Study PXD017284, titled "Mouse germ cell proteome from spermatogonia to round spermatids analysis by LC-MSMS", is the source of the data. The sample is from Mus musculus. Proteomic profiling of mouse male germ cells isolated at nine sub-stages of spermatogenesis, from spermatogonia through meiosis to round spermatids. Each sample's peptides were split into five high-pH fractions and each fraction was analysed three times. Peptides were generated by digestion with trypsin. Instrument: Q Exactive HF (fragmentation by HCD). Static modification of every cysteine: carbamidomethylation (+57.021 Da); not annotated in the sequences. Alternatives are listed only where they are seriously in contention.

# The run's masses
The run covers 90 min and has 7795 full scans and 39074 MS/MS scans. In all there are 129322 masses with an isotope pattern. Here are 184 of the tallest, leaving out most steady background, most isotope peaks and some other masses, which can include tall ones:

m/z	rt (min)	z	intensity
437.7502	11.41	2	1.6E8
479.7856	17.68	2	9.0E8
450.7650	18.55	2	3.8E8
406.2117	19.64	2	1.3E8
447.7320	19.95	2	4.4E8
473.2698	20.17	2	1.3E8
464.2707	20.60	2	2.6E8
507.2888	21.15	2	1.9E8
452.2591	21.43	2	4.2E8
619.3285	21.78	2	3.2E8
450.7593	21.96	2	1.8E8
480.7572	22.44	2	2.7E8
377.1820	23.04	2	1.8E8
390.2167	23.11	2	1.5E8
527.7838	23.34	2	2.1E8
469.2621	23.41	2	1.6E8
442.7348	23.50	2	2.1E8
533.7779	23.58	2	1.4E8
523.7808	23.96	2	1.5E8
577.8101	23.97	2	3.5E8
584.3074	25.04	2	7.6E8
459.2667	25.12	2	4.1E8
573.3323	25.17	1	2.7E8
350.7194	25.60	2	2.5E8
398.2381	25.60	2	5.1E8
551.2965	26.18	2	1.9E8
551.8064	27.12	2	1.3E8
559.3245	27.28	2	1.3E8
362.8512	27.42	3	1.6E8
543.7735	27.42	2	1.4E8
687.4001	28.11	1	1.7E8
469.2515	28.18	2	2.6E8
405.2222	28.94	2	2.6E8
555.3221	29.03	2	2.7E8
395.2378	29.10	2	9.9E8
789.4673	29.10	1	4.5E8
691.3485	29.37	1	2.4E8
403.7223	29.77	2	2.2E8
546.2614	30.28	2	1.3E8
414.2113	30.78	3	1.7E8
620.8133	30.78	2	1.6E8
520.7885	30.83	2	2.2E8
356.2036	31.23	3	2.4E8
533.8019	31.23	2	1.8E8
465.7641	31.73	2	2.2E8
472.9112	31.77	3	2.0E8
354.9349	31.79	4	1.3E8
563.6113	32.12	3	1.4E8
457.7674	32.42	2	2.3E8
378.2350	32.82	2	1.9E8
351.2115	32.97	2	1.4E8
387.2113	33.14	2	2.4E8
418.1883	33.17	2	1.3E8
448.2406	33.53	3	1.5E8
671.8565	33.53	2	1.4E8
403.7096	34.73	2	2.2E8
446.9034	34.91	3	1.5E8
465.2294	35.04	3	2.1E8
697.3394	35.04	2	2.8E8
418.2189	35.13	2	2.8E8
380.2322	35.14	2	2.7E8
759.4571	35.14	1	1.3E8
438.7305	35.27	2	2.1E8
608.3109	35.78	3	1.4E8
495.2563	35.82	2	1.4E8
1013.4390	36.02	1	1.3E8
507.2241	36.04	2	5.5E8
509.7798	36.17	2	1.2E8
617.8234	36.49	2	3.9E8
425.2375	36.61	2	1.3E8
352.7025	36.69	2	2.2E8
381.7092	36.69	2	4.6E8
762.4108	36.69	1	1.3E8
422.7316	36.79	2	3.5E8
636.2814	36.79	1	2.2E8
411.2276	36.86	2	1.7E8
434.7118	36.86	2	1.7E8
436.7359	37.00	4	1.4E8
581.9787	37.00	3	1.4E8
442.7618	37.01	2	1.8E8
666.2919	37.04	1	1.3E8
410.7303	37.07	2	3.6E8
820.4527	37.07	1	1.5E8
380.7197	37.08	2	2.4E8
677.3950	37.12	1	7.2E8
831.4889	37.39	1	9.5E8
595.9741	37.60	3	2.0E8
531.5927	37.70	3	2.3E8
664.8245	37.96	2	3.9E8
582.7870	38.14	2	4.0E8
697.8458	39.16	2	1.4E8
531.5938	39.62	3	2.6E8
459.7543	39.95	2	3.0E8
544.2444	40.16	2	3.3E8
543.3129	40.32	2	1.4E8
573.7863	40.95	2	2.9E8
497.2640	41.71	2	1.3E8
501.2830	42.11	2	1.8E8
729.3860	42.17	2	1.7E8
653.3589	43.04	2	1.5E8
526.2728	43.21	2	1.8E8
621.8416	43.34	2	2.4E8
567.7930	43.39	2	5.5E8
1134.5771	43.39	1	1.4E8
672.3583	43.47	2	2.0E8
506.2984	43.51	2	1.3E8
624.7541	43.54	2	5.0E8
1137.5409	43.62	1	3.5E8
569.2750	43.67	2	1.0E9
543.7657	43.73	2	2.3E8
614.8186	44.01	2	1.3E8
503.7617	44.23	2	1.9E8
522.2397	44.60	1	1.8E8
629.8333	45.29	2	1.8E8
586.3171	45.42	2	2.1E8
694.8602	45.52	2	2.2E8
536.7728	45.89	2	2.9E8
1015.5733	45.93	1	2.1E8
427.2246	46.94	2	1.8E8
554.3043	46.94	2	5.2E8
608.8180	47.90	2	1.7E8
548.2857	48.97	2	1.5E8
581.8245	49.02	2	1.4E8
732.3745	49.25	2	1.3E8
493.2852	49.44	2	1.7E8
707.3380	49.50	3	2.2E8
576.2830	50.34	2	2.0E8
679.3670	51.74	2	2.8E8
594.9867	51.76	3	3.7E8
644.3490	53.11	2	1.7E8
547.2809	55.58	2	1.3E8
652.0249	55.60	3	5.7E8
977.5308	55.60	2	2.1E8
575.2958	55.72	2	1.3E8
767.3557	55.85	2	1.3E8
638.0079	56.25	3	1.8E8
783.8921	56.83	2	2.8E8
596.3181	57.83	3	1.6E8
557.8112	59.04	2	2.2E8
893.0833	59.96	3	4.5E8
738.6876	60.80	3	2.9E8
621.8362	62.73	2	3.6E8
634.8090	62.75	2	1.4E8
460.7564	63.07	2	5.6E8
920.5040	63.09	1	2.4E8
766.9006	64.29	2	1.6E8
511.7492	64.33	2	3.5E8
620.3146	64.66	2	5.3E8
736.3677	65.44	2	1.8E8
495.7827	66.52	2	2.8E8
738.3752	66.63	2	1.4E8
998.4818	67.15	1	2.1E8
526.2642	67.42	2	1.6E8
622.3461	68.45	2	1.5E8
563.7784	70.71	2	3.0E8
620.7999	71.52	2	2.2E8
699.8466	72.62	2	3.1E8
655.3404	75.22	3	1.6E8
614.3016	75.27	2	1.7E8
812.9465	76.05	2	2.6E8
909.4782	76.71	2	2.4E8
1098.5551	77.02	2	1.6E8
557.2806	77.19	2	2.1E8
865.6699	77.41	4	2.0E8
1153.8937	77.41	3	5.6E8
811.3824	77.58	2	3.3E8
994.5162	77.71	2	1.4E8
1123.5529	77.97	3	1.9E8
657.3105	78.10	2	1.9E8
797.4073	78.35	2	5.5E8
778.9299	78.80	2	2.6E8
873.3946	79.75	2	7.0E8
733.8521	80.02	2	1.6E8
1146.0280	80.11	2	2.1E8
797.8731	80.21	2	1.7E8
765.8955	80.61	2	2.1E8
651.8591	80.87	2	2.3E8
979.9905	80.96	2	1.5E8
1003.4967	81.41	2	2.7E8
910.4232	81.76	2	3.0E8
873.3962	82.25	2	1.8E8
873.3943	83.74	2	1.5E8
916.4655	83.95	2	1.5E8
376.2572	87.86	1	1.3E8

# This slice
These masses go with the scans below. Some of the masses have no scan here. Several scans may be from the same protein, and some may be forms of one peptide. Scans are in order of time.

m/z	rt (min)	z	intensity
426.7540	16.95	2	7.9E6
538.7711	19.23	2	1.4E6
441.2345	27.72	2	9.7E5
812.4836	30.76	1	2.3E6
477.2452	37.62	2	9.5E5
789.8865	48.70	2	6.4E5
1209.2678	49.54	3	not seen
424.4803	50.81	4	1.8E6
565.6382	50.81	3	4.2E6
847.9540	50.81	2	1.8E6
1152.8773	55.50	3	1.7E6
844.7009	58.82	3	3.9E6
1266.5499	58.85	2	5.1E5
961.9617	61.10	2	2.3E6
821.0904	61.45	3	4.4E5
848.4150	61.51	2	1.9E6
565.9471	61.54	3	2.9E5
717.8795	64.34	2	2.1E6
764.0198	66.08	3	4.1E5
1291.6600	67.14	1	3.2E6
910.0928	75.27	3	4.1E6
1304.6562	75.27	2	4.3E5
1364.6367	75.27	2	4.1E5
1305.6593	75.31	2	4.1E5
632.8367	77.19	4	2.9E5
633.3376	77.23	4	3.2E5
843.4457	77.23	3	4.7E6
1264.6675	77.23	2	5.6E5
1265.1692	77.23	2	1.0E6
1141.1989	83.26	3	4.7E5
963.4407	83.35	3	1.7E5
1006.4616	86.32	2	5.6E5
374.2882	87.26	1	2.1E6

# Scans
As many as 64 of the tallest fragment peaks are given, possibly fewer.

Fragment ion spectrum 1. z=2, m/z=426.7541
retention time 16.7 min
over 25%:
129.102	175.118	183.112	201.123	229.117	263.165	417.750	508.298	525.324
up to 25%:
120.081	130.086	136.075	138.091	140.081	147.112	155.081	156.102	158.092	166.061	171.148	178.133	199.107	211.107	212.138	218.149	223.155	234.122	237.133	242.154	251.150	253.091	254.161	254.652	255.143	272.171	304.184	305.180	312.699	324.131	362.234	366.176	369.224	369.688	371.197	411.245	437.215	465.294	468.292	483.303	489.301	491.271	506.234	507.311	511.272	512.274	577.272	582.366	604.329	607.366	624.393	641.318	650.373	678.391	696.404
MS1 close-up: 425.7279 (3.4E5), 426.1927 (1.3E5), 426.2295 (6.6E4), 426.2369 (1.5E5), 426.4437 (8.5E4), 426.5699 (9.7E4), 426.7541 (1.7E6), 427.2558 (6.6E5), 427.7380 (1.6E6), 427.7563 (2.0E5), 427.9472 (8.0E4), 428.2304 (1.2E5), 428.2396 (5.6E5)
Ranked matches:
#1 EVVPRPR (likely, 65%)
Peak annotations: 158.092 y1-NH3; 175.118 y1; 201.123 a2; 211.107 b2-H2O; 229.117 b2; 254.161 y2-H2O; 254.652 y4-NH3^2; 255.143 y2-NH3; 263.165 y4^2; 272.171 y2; 304.184 y5-NH3^2; 312.699 y5^2; 362.234 y6^2; 411.245 y3-NH3; 417.750 precursor-H2O^2; 507.311 y4-H2O; 508.298 y4-NH3; 525.324 y4; 607.366 y5-NH3; 624.393 y5; 678.391 b6
Likely interfering peptide: LHDALSAK, 2+, precursor 427.74. Ions: 147.112 y1; 218.149 y2; 251.150 b2; 305.180 y3; 366.176 b3; 437.215 b4; 489.301 y5; 604.329 y6

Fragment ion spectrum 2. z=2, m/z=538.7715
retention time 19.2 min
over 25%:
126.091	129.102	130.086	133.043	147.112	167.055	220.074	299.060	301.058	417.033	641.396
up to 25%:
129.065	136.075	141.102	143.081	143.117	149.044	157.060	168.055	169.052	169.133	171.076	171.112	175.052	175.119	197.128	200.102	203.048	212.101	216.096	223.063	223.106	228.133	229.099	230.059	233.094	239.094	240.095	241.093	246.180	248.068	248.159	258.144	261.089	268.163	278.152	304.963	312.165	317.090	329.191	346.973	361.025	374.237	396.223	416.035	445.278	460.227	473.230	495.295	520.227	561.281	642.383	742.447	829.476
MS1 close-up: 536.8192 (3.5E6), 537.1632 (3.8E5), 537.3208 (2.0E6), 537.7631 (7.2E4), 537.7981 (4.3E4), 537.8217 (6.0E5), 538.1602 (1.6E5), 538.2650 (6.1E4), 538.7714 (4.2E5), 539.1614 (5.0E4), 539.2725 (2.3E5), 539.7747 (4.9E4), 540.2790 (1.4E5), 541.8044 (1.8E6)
Ranked matches:
#1 CSSTPVAQVK (near certain, 99%)
Peak annotations: 129.102 y1-H2O; 130.086 y1-NH3; 133.043 a1; 147.112 y1; 220.074 a2; 230.059 b2-H2O; 246.180 y2; 248.068 b2; 268.163 int PVA; 317.090 b3-H2O; 374.237 y3; 396.223 int PVAQ; 445.278 y4; 495.295 int PVAQV; 641.396 y6; 742.447 y7; 829.476 y8

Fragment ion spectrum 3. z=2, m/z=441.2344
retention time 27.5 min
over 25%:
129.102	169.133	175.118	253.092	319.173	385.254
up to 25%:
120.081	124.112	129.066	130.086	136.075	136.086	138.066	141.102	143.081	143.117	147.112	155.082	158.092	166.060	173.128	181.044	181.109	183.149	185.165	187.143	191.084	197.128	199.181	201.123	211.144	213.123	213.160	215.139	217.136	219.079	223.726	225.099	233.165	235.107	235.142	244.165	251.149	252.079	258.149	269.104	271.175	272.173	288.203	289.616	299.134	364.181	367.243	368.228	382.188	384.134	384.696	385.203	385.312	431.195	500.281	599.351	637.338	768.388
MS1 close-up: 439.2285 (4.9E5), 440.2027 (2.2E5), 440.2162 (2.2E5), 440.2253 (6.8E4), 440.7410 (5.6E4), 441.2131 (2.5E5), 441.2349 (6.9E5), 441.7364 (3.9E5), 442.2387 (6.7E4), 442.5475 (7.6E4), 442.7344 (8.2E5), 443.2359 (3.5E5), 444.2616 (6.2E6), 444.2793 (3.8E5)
Ranked matches:
#1 LMHDPLR (near certain, 99%)
Peak annotations: 158.092 y1-NH3; 175.118 y1; 183.149 int PL-CO; 211.144 int PL; 217.136 a2; 225.099 int HD-CO; 253.092 int HD; 269.104 int MH; 271.175 y2-NH3; 288.203 y2; 319.173 y5^2; 364.181 b3-H2O; 367.243 y3-H2O; 368.228 y3-NH3; 382.188 b3; 384.134 int MHD; 384.696 y6^2; 385.254 y3; 500.281 y4; 637.338 y5; 768.388 y6

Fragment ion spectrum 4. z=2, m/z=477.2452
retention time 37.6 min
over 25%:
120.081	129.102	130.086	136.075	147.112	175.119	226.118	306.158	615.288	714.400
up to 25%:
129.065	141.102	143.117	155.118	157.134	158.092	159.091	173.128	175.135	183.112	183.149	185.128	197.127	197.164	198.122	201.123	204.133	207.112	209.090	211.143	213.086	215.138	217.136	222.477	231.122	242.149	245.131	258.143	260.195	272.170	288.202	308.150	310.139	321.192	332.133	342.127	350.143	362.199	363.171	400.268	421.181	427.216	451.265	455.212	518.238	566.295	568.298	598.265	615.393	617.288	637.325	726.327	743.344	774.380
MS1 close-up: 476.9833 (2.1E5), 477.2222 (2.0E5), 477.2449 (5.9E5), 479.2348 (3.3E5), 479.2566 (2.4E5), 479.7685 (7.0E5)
Ranked matches:
#1 LPQPPDMR (near certain, 99%)
Peak annotations: 158.092 y1-NH3; 175.119 y1; 183.149 a2; 211.143 b2; 306.158 y2; 308.150 y5^2; 310.139 int PPD; 321.192 b3-H2O; 363.171 y6-H2O^2; 421.181 y3; 518.238 y4; 598.265 y5-NH3; 615.288 y5; 726.327 y6-NH3; 743.344 y6

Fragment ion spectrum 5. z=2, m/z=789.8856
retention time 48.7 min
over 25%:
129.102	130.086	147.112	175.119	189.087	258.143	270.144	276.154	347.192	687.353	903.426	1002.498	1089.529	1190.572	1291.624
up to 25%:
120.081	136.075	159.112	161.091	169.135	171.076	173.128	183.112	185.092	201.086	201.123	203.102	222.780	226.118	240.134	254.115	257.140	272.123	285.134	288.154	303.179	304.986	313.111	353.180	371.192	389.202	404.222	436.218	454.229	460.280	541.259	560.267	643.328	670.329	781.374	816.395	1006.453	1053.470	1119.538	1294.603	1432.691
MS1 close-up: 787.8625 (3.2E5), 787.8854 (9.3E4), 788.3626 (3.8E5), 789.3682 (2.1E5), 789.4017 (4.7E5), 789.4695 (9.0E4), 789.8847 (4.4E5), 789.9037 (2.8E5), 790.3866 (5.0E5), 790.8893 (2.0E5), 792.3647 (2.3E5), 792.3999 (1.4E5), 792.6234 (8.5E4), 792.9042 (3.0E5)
Ranked matches:
#1 TSVTTSVSEPWTQR (near certain, 99%)
Peak annotations: 161.091 a2; 171.076 b2-H2O; 173.128 int VT-CO; 175.119 y1; 183.112 int VT-H2O; 185.092 int TT-H2O; 189.087 b2; 201.123 int VT; 203.102 int TT; 270.144 b3-H2O; 288.154 b3; 303.179 y2; 371.192 b4-H2O; 389.202 b4; 404.222 y3; 670.329 y5-NH3; 687.353 y5; 781.374 precursor-NH3^2; 816.395 y6; 903.426 y7; 1002.498 y8; 1089.529 y9; 1190.572 y10; 1291.624 y11

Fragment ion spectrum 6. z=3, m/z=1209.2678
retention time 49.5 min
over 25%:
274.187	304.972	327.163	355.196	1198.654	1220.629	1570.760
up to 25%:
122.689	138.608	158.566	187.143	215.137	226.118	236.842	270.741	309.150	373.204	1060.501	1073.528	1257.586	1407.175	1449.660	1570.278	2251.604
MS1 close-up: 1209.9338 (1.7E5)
Ranked matches:
#1 TLSALPQTPTTAPTVPGEGSADTEDRKPTASGTDVR at M+1 (toss-up, 60%)
Peak annotations: 187.143 a2; 215.137 b2; 226.118 int PQ; 274.187 y2; 309.150 y6-NH3^2; 327.163 int PQT; 355.196 b4-H2O; 373.204 b4; 1257.586 y25^2; 1407.175 y28^2; 1570.278 y31^2

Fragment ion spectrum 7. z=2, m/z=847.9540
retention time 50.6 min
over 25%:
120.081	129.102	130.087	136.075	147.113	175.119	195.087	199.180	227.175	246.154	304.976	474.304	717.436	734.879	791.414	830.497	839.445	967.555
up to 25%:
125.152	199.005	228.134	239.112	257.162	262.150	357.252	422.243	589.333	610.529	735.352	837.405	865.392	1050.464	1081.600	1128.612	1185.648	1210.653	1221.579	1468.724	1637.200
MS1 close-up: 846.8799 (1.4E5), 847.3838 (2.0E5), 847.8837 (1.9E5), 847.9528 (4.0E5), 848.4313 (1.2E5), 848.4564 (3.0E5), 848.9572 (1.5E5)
Ranked matches:
#1 ILEEENHIKDVLSR (near certain, 99%)
Peak annotations: 175.119 y1; 199.180 a2; 227.175 b2; 262.150 y2; 474.304 y4; 589.333 y5; 717.436 y6; 734.879 y12^2; 791.414 y13^2; 830.497 y7; 837.405 a7; 839.445 precursor-NH3^2; 865.392 b7; 967.555 y8; 1081.600 y9; 1210.653 y10; 1468.724 y12

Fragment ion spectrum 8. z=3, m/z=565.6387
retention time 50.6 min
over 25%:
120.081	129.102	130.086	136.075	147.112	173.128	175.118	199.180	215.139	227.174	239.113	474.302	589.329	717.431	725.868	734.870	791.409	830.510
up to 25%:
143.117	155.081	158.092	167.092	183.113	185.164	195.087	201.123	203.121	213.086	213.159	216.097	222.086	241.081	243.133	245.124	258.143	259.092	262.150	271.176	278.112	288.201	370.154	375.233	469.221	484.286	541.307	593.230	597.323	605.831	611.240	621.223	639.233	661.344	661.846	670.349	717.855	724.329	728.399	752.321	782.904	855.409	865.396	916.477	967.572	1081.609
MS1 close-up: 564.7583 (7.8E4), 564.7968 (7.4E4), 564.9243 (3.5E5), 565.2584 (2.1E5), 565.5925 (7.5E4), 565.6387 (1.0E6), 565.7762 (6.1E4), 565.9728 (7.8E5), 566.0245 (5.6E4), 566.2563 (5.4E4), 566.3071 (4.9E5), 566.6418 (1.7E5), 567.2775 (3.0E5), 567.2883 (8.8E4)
The same neutral mass as scan 7, at another charge and at about the same time. Shared peaks include scan 7's y4, y5, y6, y7, y8, y9, y12^2 and y13^2.
Ranked matches:
#1 ILEEENHIKDVLSR (near certain, 99%)
Peak annotations: 158.092 y1-NH3; 173.128 int LS-CO; 175.118 y1; 183.113 int LS-H2O; 185.164 int VL-CO; 199.180 a2; 201.123 int LS; 213.159 int VL; 215.139 int LE-CO; 227.174 b2; 241.081 int EE-H2O; 243.133 int LE; 245.124 y2-NH3; 259.092 int EE; 262.150 y2; 375.233 y3; 474.302 y4; 484.286 y8^2; 541.307 y9^2; 589.329 y5; 597.323 y10-NH3^2; 605.831 y10^2; 661.344 y11-H2O^2; 661.846 y11-H2O^2 iso1; 670.349 y11^2; 717.431 y6; 725.868 y12-H2O^2; 734.870 y12^2; 782.904 y13-NH3^2; 791.409 y13^2; 830.510 y7; 865.396 b7; 967.572 y8; 1081.609 y9

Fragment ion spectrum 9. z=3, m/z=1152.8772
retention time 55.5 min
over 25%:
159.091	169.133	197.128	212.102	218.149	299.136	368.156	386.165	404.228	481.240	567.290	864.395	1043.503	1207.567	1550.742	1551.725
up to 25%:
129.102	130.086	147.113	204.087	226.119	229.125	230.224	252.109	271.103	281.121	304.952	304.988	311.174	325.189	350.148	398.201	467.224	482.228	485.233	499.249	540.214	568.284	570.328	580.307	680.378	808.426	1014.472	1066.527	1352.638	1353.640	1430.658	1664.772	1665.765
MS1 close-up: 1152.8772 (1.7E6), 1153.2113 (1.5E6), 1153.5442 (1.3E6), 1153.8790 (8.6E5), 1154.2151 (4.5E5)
Ranked matches:
#1 VPNSSLSQTEPQVSNSHNPTSAEEQQLYWAK (very likely, 90%)
Peak annotations: 129.102 y1-H2O; 130.086 y1-NH3; 147.113 y1; 159.091 immonium W; 169.133 a2; 197.128 b2; 212.102 int PN; 218.149 y2; 226.119 int PQ; 252.109 int HN; 281.121 int PNS-H2O; 299.136 int PNS; 311.174 b3; 350.148 int YW; 368.156 int EQQ-H2O; 386.165 int EQQ; 398.201 b4; 404.228 y3; 467.224 b5-H2O; 485.233 b5; 499.249 int EQQL; 567.290 y4; 580.307 b6-H2O; 680.378 y5; 808.426 y6; 1043.503 b10; 1207.567 y21^2; 1352.638 y11; 1353.640 y11 iso1; 1550.742 y13; 1551.725 b15-NH3; 1664.772 y14; 1665.765 y14 iso1

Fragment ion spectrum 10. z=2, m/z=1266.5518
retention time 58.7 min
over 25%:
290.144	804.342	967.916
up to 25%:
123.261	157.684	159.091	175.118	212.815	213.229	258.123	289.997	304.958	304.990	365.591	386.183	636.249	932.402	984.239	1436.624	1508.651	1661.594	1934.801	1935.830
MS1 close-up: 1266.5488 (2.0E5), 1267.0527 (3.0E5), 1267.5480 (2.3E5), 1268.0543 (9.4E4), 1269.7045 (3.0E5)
Ranked matches:
#1 WAQPDPMAQAGFYHQPASSGDDR (very likely, 90%)
Peak annotations: 159.091 immonium W; 175.118 y1; 258.123 b2; 290.144 y2; 386.183 b3; 636.249 y6; 804.342 y8; 932.402 y9; 967.916 y18^2; 1436.624 y13; 1934.801 y18

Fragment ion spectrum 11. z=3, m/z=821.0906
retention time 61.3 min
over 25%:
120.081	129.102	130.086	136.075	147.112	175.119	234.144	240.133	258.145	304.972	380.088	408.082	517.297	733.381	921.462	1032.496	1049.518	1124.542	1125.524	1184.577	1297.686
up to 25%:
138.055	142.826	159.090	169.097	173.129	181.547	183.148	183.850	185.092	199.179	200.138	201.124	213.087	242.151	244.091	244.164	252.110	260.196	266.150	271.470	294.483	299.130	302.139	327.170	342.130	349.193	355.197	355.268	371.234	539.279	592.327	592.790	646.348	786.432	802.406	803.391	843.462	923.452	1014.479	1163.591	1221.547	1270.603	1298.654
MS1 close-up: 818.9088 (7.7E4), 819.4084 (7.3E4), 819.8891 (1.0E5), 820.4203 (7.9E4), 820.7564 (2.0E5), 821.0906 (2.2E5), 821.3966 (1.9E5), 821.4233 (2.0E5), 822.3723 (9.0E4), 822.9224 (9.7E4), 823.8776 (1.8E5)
Ranked matches:
#1 KLLNETSGPEDLIQTSSTEQLR at M+2 (very likely, 90%)
Peak annotations: 175.119 y1; 342.130 int PED; 355.268 b3; 592.790 b11^2; 646.348 y5; 733.381 y6; 786.432 b7; 802.406 y7-H2O; 803.391 y7-NH3; 843.462 b8; 921.462 y8; 1032.496 y9-NH3; 1049.518 y9; 1184.577 b11

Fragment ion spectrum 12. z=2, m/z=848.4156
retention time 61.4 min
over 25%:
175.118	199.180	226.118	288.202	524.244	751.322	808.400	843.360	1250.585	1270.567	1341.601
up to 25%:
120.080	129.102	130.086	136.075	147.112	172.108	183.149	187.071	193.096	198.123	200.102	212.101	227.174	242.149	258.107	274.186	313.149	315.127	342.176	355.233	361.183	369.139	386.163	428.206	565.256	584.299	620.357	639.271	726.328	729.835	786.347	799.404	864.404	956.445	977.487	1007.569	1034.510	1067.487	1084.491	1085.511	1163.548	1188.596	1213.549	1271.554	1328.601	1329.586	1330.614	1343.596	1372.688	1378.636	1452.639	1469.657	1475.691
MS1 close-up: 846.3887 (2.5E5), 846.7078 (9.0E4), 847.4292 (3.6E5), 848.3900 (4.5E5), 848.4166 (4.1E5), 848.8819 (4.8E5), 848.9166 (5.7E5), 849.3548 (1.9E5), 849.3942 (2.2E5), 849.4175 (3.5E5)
Ranked matches:
#1 LIQAGEQLGFDYGER (near certain, 99%)
Peak annotations: 120.080 immonium F; 136.075 immonium Y; 172.108 int QA-CO; 175.118 y1; 187.071 int GE; 199.180 a2; 200.102 int QA; 227.174 b2; 242.149 int IQ; 258.107 int EQ; 315.127 int GEQ; 355.233 b3; 361.183 y3; 386.163 int QAGE; 524.244 y4; 639.271 y5; 726.328 y13-H2O^2; 786.347 y6; 843.360 y7; 956.445 y8; 1067.487 y9-NH3; 1084.491 y9; 1213.549 y10; 1270.567 y11; 1341.601 y12; 1452.639 y13-NH3; 1469.657 y13

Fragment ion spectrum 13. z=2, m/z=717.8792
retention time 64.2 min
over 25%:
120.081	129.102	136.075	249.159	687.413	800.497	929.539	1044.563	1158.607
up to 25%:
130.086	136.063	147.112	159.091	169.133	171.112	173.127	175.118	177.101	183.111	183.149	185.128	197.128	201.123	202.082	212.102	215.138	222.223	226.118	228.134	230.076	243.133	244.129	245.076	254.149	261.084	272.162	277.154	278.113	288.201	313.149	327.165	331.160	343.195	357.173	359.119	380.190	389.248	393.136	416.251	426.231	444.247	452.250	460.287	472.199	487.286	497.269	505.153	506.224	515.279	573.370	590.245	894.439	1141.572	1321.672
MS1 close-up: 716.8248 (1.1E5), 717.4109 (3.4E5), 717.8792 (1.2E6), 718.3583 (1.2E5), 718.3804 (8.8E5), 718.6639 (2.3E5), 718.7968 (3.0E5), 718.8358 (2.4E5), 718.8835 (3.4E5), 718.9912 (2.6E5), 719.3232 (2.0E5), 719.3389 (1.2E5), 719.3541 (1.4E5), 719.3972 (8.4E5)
Ranked matches:
#1 LYNDEINIATLR (near certain, 99%)
Peak annotations: 136.075 immonium Y; 175.118 y1; 185.128 int IA; 197.128 int TL-H2O; 202.082 int ND-CO; 215.138 int TL; 228.134 int IN; 230.076 int ND; 243.133 int EI; 245.076 int DE; 249.159 a2; 277.154 b2; 278.113 int YN; 288.201 y2; 357.173 int EIN; 359.119 int NDE; 389.248 y3; 393.136 int YND; 460.287 y4; 472.199 int NDEI; 506.224 b4; 573.370 y5; 687.413 y6; 800.497 y7; 929.539 y8; 1044.563 y9; 1141.572 y10-NH3; 1158.607 y10; 1321.672 y11

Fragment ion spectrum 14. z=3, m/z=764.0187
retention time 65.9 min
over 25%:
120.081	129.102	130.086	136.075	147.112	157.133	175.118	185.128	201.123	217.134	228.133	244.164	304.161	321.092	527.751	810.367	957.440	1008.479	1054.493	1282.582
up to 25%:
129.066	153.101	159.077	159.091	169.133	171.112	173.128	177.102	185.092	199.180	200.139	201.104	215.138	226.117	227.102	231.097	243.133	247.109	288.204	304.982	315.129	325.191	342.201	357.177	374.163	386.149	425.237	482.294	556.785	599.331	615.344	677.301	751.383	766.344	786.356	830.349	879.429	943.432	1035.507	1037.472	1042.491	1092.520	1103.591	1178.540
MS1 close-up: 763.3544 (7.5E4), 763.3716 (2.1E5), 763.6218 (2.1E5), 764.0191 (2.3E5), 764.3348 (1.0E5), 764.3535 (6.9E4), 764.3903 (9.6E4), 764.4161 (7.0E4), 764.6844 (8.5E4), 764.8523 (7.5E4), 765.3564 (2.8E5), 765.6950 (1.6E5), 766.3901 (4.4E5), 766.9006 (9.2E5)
Ranked matches:
#1 HN(deam)LNNTALEPMPFGQESSFR (toss-up, 45%)
#2 HNLN(deam)NTALEPMPFGQESSFR (long shot, 20%)
#3 HNLNN(deam)TALEPMPFGQESSFR (long shot, 20%)
Positional isomers that this scan does not fully resolve.
Peak annotations (top candidate): 120.081 immonium F; 175.118 y1; 315.129 int GQE; 527.751 y9^2; 677.301 b6-H2O; 766.344 b7; 810.367 y7; 879.429 b8; 957.440 y8; 1008.479 b9; 1037.472 y9-NH3; 1054.493 y9; 1282.582 y11

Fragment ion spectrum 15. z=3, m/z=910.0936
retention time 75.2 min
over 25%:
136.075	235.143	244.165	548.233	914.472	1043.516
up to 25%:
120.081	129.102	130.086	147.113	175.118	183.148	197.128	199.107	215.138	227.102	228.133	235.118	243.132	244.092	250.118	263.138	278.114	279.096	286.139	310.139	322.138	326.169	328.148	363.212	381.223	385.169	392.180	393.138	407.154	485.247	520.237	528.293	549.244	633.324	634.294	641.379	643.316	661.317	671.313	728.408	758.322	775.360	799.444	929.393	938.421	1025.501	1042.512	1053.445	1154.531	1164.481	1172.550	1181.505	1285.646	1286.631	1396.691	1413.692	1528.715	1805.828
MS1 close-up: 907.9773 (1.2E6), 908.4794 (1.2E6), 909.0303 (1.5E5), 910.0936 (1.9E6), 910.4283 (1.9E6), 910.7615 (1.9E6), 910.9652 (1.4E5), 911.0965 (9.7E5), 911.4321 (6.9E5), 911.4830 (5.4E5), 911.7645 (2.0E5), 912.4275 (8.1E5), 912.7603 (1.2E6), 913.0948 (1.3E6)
Ranked matches:
#1 VYPETGYINYDQLEEN(deam)ASLFHPK (near certain, 99%)
Peak annotations: 120.081 immonium F; 129.102 y1-H2O; 130.086 y1-NH3; 136.075 immonium Y; 147.113 y1; 199.107 int PE-CO; 215.138 int LE-CO; 227.102 int PE; 228.133 int IN; 235.118 int HP; 235.143 a2; 243.132 int LE; 244.092 int DQ; 244.165 y2; 250.118 int NY-CO; 263.138 b2; 278.114 int NY; 279.096 int YD; 310.139 int PET-H2O; 322.138 int TGY; 328.148 int PET; 363.212 y3-H2O; 381.223 y3; 385.169 int PETG; 393.138 int NYD; 407.154 int YDQ; 485.247 int SLFH; 520.237 int YDQL; 528.293 y4; 548.233 int PETGY; 641.379 y5; 643.316 y11^2; 661.317 int PETGYI; 728.408 y6; 799.444 y7; 914.472 y8; 1025.501 y9-H2O; 1043.516 y9; 1154.531 y10-H2O; 1172.550 y10; 1285.646 y11; 1413.692 y12; 1528.715 y13; 1805.828 y15

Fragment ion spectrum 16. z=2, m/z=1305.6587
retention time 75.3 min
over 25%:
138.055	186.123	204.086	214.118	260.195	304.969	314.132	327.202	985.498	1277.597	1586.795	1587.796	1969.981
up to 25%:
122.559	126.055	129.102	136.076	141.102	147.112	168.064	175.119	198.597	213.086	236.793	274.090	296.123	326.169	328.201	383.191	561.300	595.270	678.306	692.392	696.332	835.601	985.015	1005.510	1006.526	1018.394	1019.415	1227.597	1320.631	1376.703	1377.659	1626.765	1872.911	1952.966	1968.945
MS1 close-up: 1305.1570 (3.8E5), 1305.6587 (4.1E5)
Ranked matches:
#1 NVIPDTPPSTPLVPSQTSSEWDIK at M+2 (very likely, 90%)
Peak annotations: 129.102 y1-H2O; 147.112 y1; 186.123 a2; 214.118 b2; 260.195 y2; 296.123 int PDT-H2O; 314.132 int PDT; 326.169 int IPD; 327.202 b3; 383.191 int TPPS; 561.300 y4; 595.270 int PDTPPS; 1277.597 y11; 1586.795 y14; 1587.796 y14 iso1

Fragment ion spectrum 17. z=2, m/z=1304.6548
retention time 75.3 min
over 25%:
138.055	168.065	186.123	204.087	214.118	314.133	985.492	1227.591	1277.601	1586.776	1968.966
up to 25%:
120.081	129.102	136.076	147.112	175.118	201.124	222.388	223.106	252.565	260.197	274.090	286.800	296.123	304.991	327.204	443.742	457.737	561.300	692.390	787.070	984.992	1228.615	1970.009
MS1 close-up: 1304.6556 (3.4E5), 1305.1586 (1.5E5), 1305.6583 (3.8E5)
Ranked matches:
#1 NVIPDTPPSTPLVPSQTSSEWDIK (very likely, 90%)
Peak annotations: 129.102 y1-H2O; 147.112 y1; 186.123 a2; 214.118 b2; 260.197 y2; 296.123 int PDT-H2O; 314.133 int PDT; 327.204 b3; 561.300 y4; 984.992 y18^2; 985.492 y18^2 iso1; 1277.601 y11; 1586.776 y14; 1968.966 y18

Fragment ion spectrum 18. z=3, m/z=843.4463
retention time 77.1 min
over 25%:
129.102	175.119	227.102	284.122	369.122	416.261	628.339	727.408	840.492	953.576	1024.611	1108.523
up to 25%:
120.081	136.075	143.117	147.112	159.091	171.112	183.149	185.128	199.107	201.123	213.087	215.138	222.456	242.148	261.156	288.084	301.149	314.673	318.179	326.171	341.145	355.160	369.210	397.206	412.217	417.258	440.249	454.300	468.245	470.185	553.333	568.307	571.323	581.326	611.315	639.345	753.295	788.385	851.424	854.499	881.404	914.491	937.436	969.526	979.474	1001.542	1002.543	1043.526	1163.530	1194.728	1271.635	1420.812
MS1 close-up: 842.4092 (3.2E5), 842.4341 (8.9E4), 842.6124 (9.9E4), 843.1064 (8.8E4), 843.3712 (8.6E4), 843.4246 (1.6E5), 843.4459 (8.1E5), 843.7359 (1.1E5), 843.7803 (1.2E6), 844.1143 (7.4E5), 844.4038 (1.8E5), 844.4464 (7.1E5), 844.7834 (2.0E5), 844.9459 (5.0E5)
Ranked matches:
#1 AGVKPDAPDQEPEGLALLVPDIQR (near certain, 99%)
Peak annotations: 143.117 int GL-CO; 171.112 int GL; 175.119 y1; 185.128 int LA; 199.107 int EP-CO; 213.087 int PD; 227.102 int EP; 242.148 int IQ; 284.122 int PDA; 314.673 y5^2; 326.171 int PDI; 341.145 int PDQ; 355.160 int QEP; 397.206 int PEGL; 412.217 int KPDA; 416.261 y3; 440.249 int VKPD; 468.245 int PEGLA; 470.185 int PDQE; 568.307 b6; 581.326 int PEGLAL; 611.315 y5-NH3; 628.339 y5; 639.345 b7; 727.408 y6; 788.385 b16^2; 840.492 y7; 851.424 b9; 953.576 y8; 979.474 b10; 1024.611 y9; 1108.523 b11; 1194.728 y11; 1420.812 y13

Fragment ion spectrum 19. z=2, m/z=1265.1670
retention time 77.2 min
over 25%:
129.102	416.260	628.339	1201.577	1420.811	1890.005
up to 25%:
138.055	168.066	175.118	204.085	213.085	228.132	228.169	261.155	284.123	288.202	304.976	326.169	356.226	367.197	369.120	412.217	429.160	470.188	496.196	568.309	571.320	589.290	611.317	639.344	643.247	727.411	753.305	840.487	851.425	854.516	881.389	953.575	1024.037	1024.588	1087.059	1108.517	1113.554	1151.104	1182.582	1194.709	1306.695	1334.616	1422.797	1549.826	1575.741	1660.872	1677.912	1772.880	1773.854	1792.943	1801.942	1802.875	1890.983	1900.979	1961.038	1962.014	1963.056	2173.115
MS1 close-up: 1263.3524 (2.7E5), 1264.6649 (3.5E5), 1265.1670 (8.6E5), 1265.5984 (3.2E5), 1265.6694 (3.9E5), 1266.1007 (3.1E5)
Ranked matches:
#1 AGVKPDAPDQEPEGLALLVPDIQR at M+1 (near certain, 99%)
Peak annotations: 175.118 y1; 213.085 int PD; 228.132 b3; 228.169 int VK; 284.123 int PDA; 326.169 int PDI; 356.226 b4; 412.217 int KPDA; 416.260 y3; 470.188 int PDQE; 568.309 b6; 611.317 y5-NH3; 628.339 y5; 639.344 b7; 727.411 y6; 840.487 y7; 851.425 b9; 953.575 y8; 1087.059 y20^2; 1108.517 b11; 1151.104 y21^2; 1194.709 y11; 1334.616 b13; 1420.811 y13; 1575.741 b16; 1660.872 y15-NH3; 1677.912 y15; 1792.943 y16; 1801.942 b18; 1890.005 y17; 1900.979 b19; 1961.038 y18; 2173.115 y20

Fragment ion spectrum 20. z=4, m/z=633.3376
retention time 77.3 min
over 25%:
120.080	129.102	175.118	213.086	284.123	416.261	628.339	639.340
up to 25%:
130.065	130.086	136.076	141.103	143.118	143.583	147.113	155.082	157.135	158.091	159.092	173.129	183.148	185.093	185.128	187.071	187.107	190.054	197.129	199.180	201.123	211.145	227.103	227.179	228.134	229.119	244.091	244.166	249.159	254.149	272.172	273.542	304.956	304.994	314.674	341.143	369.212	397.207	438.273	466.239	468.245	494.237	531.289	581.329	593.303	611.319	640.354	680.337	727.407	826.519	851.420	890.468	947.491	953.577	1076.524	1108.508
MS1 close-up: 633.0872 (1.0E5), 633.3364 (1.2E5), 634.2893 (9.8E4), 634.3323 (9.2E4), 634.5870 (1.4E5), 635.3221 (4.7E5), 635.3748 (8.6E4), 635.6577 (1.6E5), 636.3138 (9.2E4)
Ranked matches:
#1 AGVKPDAPDQEPEGLALLVPDIQR at M+2 (very likely, 90%)
Peak annotations: 158.091 y1-NH3; 175.118 y1; 228.134 b3; 284.123 int PDA; 314.674 y5^2; 341.143 int PDQ; 397.207 int PEGL; 416.261 y3; 468.245 int PEGLA; 531.289 y4; 581.329 int PEGLAL; 611.319 y5-NH3; 628.339 y5; 639.340 b7; 727.407 y6; 851.420 b9; 953.577 y8

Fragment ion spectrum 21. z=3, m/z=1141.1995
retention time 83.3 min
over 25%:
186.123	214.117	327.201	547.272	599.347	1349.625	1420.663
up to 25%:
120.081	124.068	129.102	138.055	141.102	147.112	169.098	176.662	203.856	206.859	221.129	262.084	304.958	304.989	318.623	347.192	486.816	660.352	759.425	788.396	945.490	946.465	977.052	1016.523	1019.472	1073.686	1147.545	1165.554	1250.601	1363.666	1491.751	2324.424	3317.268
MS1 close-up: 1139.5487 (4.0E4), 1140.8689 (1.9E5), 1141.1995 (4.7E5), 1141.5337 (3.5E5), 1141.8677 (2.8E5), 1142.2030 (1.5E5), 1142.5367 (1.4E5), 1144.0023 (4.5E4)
Ranked matches:
#1 NVLPALSHSDESIQTCTFASDMAADVIAEAEK at M+1 (very likely, 90%)
Peak annotations: 120.081 immonium F; 129.102 y1-H2O; 141.102 int PA-CO; 147.112 y1; 169.098 int PA; 186.123 a2; 214.117 b2; 262.084 int TC; 327.201 b3; 347.192 y3; 547.272 y5; 660.352 y6; 759.425 y7; 788.396 b15-NH3^2; 945.490 y9; 1016.523 y10; 1147.545 y11; 1250.601 b12; 1349.625 y13; 1363.666 b13; 1420.663 y14; 1491.751 b14

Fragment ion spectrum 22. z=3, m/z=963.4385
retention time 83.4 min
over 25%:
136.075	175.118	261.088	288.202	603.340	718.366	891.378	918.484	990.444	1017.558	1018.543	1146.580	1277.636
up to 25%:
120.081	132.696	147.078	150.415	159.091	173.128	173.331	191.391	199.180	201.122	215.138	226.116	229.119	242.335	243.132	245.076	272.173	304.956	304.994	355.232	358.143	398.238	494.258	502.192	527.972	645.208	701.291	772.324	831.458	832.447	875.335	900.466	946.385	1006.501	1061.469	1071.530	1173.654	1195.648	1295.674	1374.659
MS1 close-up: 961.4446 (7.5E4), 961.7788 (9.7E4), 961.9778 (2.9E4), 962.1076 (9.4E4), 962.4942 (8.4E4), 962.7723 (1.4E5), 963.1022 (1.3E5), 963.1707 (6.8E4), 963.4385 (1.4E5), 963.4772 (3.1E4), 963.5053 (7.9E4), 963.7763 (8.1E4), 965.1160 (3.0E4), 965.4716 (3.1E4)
Ranked matches:
#1 SSPGSMEQAALGDSAGYMEVSLDSLDLR at M+2 (very likely, 90%)
Peak annotations: 136.075 immonium Y; 147.078 a2; 173.128 int SL-CO; 175.118 y1; 201.122 int SL; 229.119 int EV; 261.088 int ME; 288.202 y2; 502.192 int PGSME; 603.340 y5; 718.366 y6; 831.458 y7; 900.466 y8-H2O; 918.484 y8; 946.385 b10; 1006.501 y19^2; 1017.558 y9; 1146.580 y10; 1277.636 y11

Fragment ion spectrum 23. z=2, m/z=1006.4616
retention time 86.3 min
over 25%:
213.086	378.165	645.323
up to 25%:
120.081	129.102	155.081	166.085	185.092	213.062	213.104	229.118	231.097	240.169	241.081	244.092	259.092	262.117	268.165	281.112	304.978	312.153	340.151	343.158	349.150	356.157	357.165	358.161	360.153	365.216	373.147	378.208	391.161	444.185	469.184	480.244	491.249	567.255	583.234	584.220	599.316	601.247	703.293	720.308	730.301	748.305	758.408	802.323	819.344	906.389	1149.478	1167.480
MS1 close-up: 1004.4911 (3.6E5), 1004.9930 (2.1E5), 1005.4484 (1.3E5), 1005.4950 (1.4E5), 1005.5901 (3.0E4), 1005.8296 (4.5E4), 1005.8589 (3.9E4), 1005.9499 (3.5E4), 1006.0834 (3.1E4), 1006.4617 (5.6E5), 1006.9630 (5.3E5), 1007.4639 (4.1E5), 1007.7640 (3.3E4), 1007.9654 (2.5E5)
Ranked matches:
#1 EEVENFASNFSLPGLPDF (near certain, 99%)
Peak annotations: 120.081 immonium F; 155.081 int PG; 166.085 y1; 185.092 int PD-CO; 213.086 int PD; 229.118 int EV; 231.097 a2; 241.081 b2-H2O; 244.092 int EN; 259.092 b2; 262.117 int NF; 268.165 int LPG; 281.112 y2; 340.151 b3-H2O; 343.158 int VEN; 349.150 int SNF; 358.161 b3; 360.153 y3-H2O; 365.216 int PGLP; 373.147 int ENF-H2O; 378.165 y3; 391.161 int ENF; 469.184 b4-H2O; 480.244 int PGLPD; 491.249 y4; 583.234 b5-H2O; 584.220 b5-NH3; 601.247 b5; 645.323 y6; 730.301 b6-H2O; 748.305 b6; 758.408 y7; 802.323 b7-NH3; 819.344 b7; 906.389 b8; 1149.478 b10-H2O; 1167.480 b10

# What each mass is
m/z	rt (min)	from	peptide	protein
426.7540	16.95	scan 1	EVVPRPR (uncertain)	-
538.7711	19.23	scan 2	CSSTPVAQVK	Rbm33
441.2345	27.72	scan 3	LMHDPLR	Birc6
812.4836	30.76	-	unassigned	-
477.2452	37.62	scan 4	LPQPPDMR	Rbm33
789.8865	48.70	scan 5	TSVTTSVSEPWTQR	Akap11
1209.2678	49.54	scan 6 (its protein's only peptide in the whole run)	TLSALPQTPTTAPTVPGEGSADTEDRKPTASGTDVR at M+1 (uncertain)	Ehmt1, if the peptide is right (rests on one peptide)
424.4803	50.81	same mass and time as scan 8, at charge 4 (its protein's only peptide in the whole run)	ILEEENHIKDVLSR	Xpo5 (rests on one peptide)
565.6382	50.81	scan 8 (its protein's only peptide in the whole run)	ILEEENHIKDVLSR	Xpo5 (rests on one peptide)
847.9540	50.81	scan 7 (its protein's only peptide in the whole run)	ILEEENHIKDVLSR	Xpo5 (rests on one peptide)
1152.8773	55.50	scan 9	VPNSSLSQTEPQVSNSHNPTSAEEQQLYWAK	Birc6
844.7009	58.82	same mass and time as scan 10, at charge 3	WAQPDPMAQAGFYHQPASSGDDR	Birc6
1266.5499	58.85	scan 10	WAQPDPMAQAGFYHQPASSGDDR	Birc6
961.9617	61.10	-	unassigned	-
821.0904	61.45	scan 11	KLLNETSGPEDLIQTSSTEQLR at M+2	Birc6
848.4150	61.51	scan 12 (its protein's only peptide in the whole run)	LIQAGEQLGFDYGER	Ehmt1 (rests on one peptide)
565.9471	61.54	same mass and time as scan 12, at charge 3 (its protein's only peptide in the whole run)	LIQAGEQLGFDYGER	Ehmt1 (rests on one peptide)
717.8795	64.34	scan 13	LYNDEINIATLR	Akap11
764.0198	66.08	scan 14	HN(deam)LNNTALEPMPFGQESSFR (site uncertain)	Akap11
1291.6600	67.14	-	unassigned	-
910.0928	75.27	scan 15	VYPETGYINYDQLEEN(deam)ASLFHPK	Shmt1
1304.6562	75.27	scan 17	NVIPDTPPSTPLVPSQTSSEWDIK	Akap11
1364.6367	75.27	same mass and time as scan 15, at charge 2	VYPETGYINYDQLEEN(deam)ASLFHPK	Shmt1
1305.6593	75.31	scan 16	NVIPDTPPSTPLVPSQTSSEWDIK at M+2	Akap11
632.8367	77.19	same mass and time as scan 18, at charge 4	AGVKPDAPDQEPEGLALLVPDIQR	Birc6
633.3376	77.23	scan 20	AGVKPDAPDQEPEGLALLVPDIQR at M+2	Birc6
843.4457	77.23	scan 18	AGVKPDAPDQEPEGLALLVPDIQR	Birc6
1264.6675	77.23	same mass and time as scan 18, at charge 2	AGVKPDAPDQEPEGLALLVPDIQR	Birc6
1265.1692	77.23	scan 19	AGVKPDAPDQEPEGLALLVPDIQR at M+1	Birc6
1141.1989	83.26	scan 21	NVLPALSHSDESIQTCTFASDMAADVIAEAEK at M+1	Akap11
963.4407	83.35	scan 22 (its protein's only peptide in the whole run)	SSPGSMEQAALGDSAGYMEVSLDSLDLR at M+2	Ehmt1 (rests on one peptide)
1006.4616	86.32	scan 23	EEVENFASNFSLPGLPDF	Shmt1
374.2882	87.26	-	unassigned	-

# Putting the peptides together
- Scans 2 and 4: 2 peptides of RNA-binding protein 33 (Rbm33, Q9CXK9). These scans cover residues 777-786 and 1071-1078 of its 1231 residues.
- Scans 3, 9, 10, 11, 18, 19 and 20: 5 peptides of Dual E2 ubiquitin-conjugating enzyme/E3 ubiquitin-protein ligase BIRC6 (Birc6, O88738). These scans cover residues 306-328, 1907-1913, 2017-2038, 4285-4315 and 4485-4508 of its 4882 residues.
- Scans 5, 13, 14, 16, 17 and 21: 5 peptides of A kinase anchor protein 11 (Akap11, E9Q777). These scans cover residues 205-216, 268-281, 1040-1059, 1087-1110 and 1232-1263 of its 1894 residues.
- Scans 12 and 22: 2 peptides of Histone-lysine N-methyltransferase EHMT1 (Ehmt1, Q5DW34). These scans cover residues 461-488 and 1229-1243 of its 1296 residues. Scan 6 may belong here too.
- Scans 15 and 23: 2 peptides of Serine hydroxymethyltransferase, cytosolic (Shmt1, P50431). These scans cover residues 168-190 and 461-478 of its 478 residues.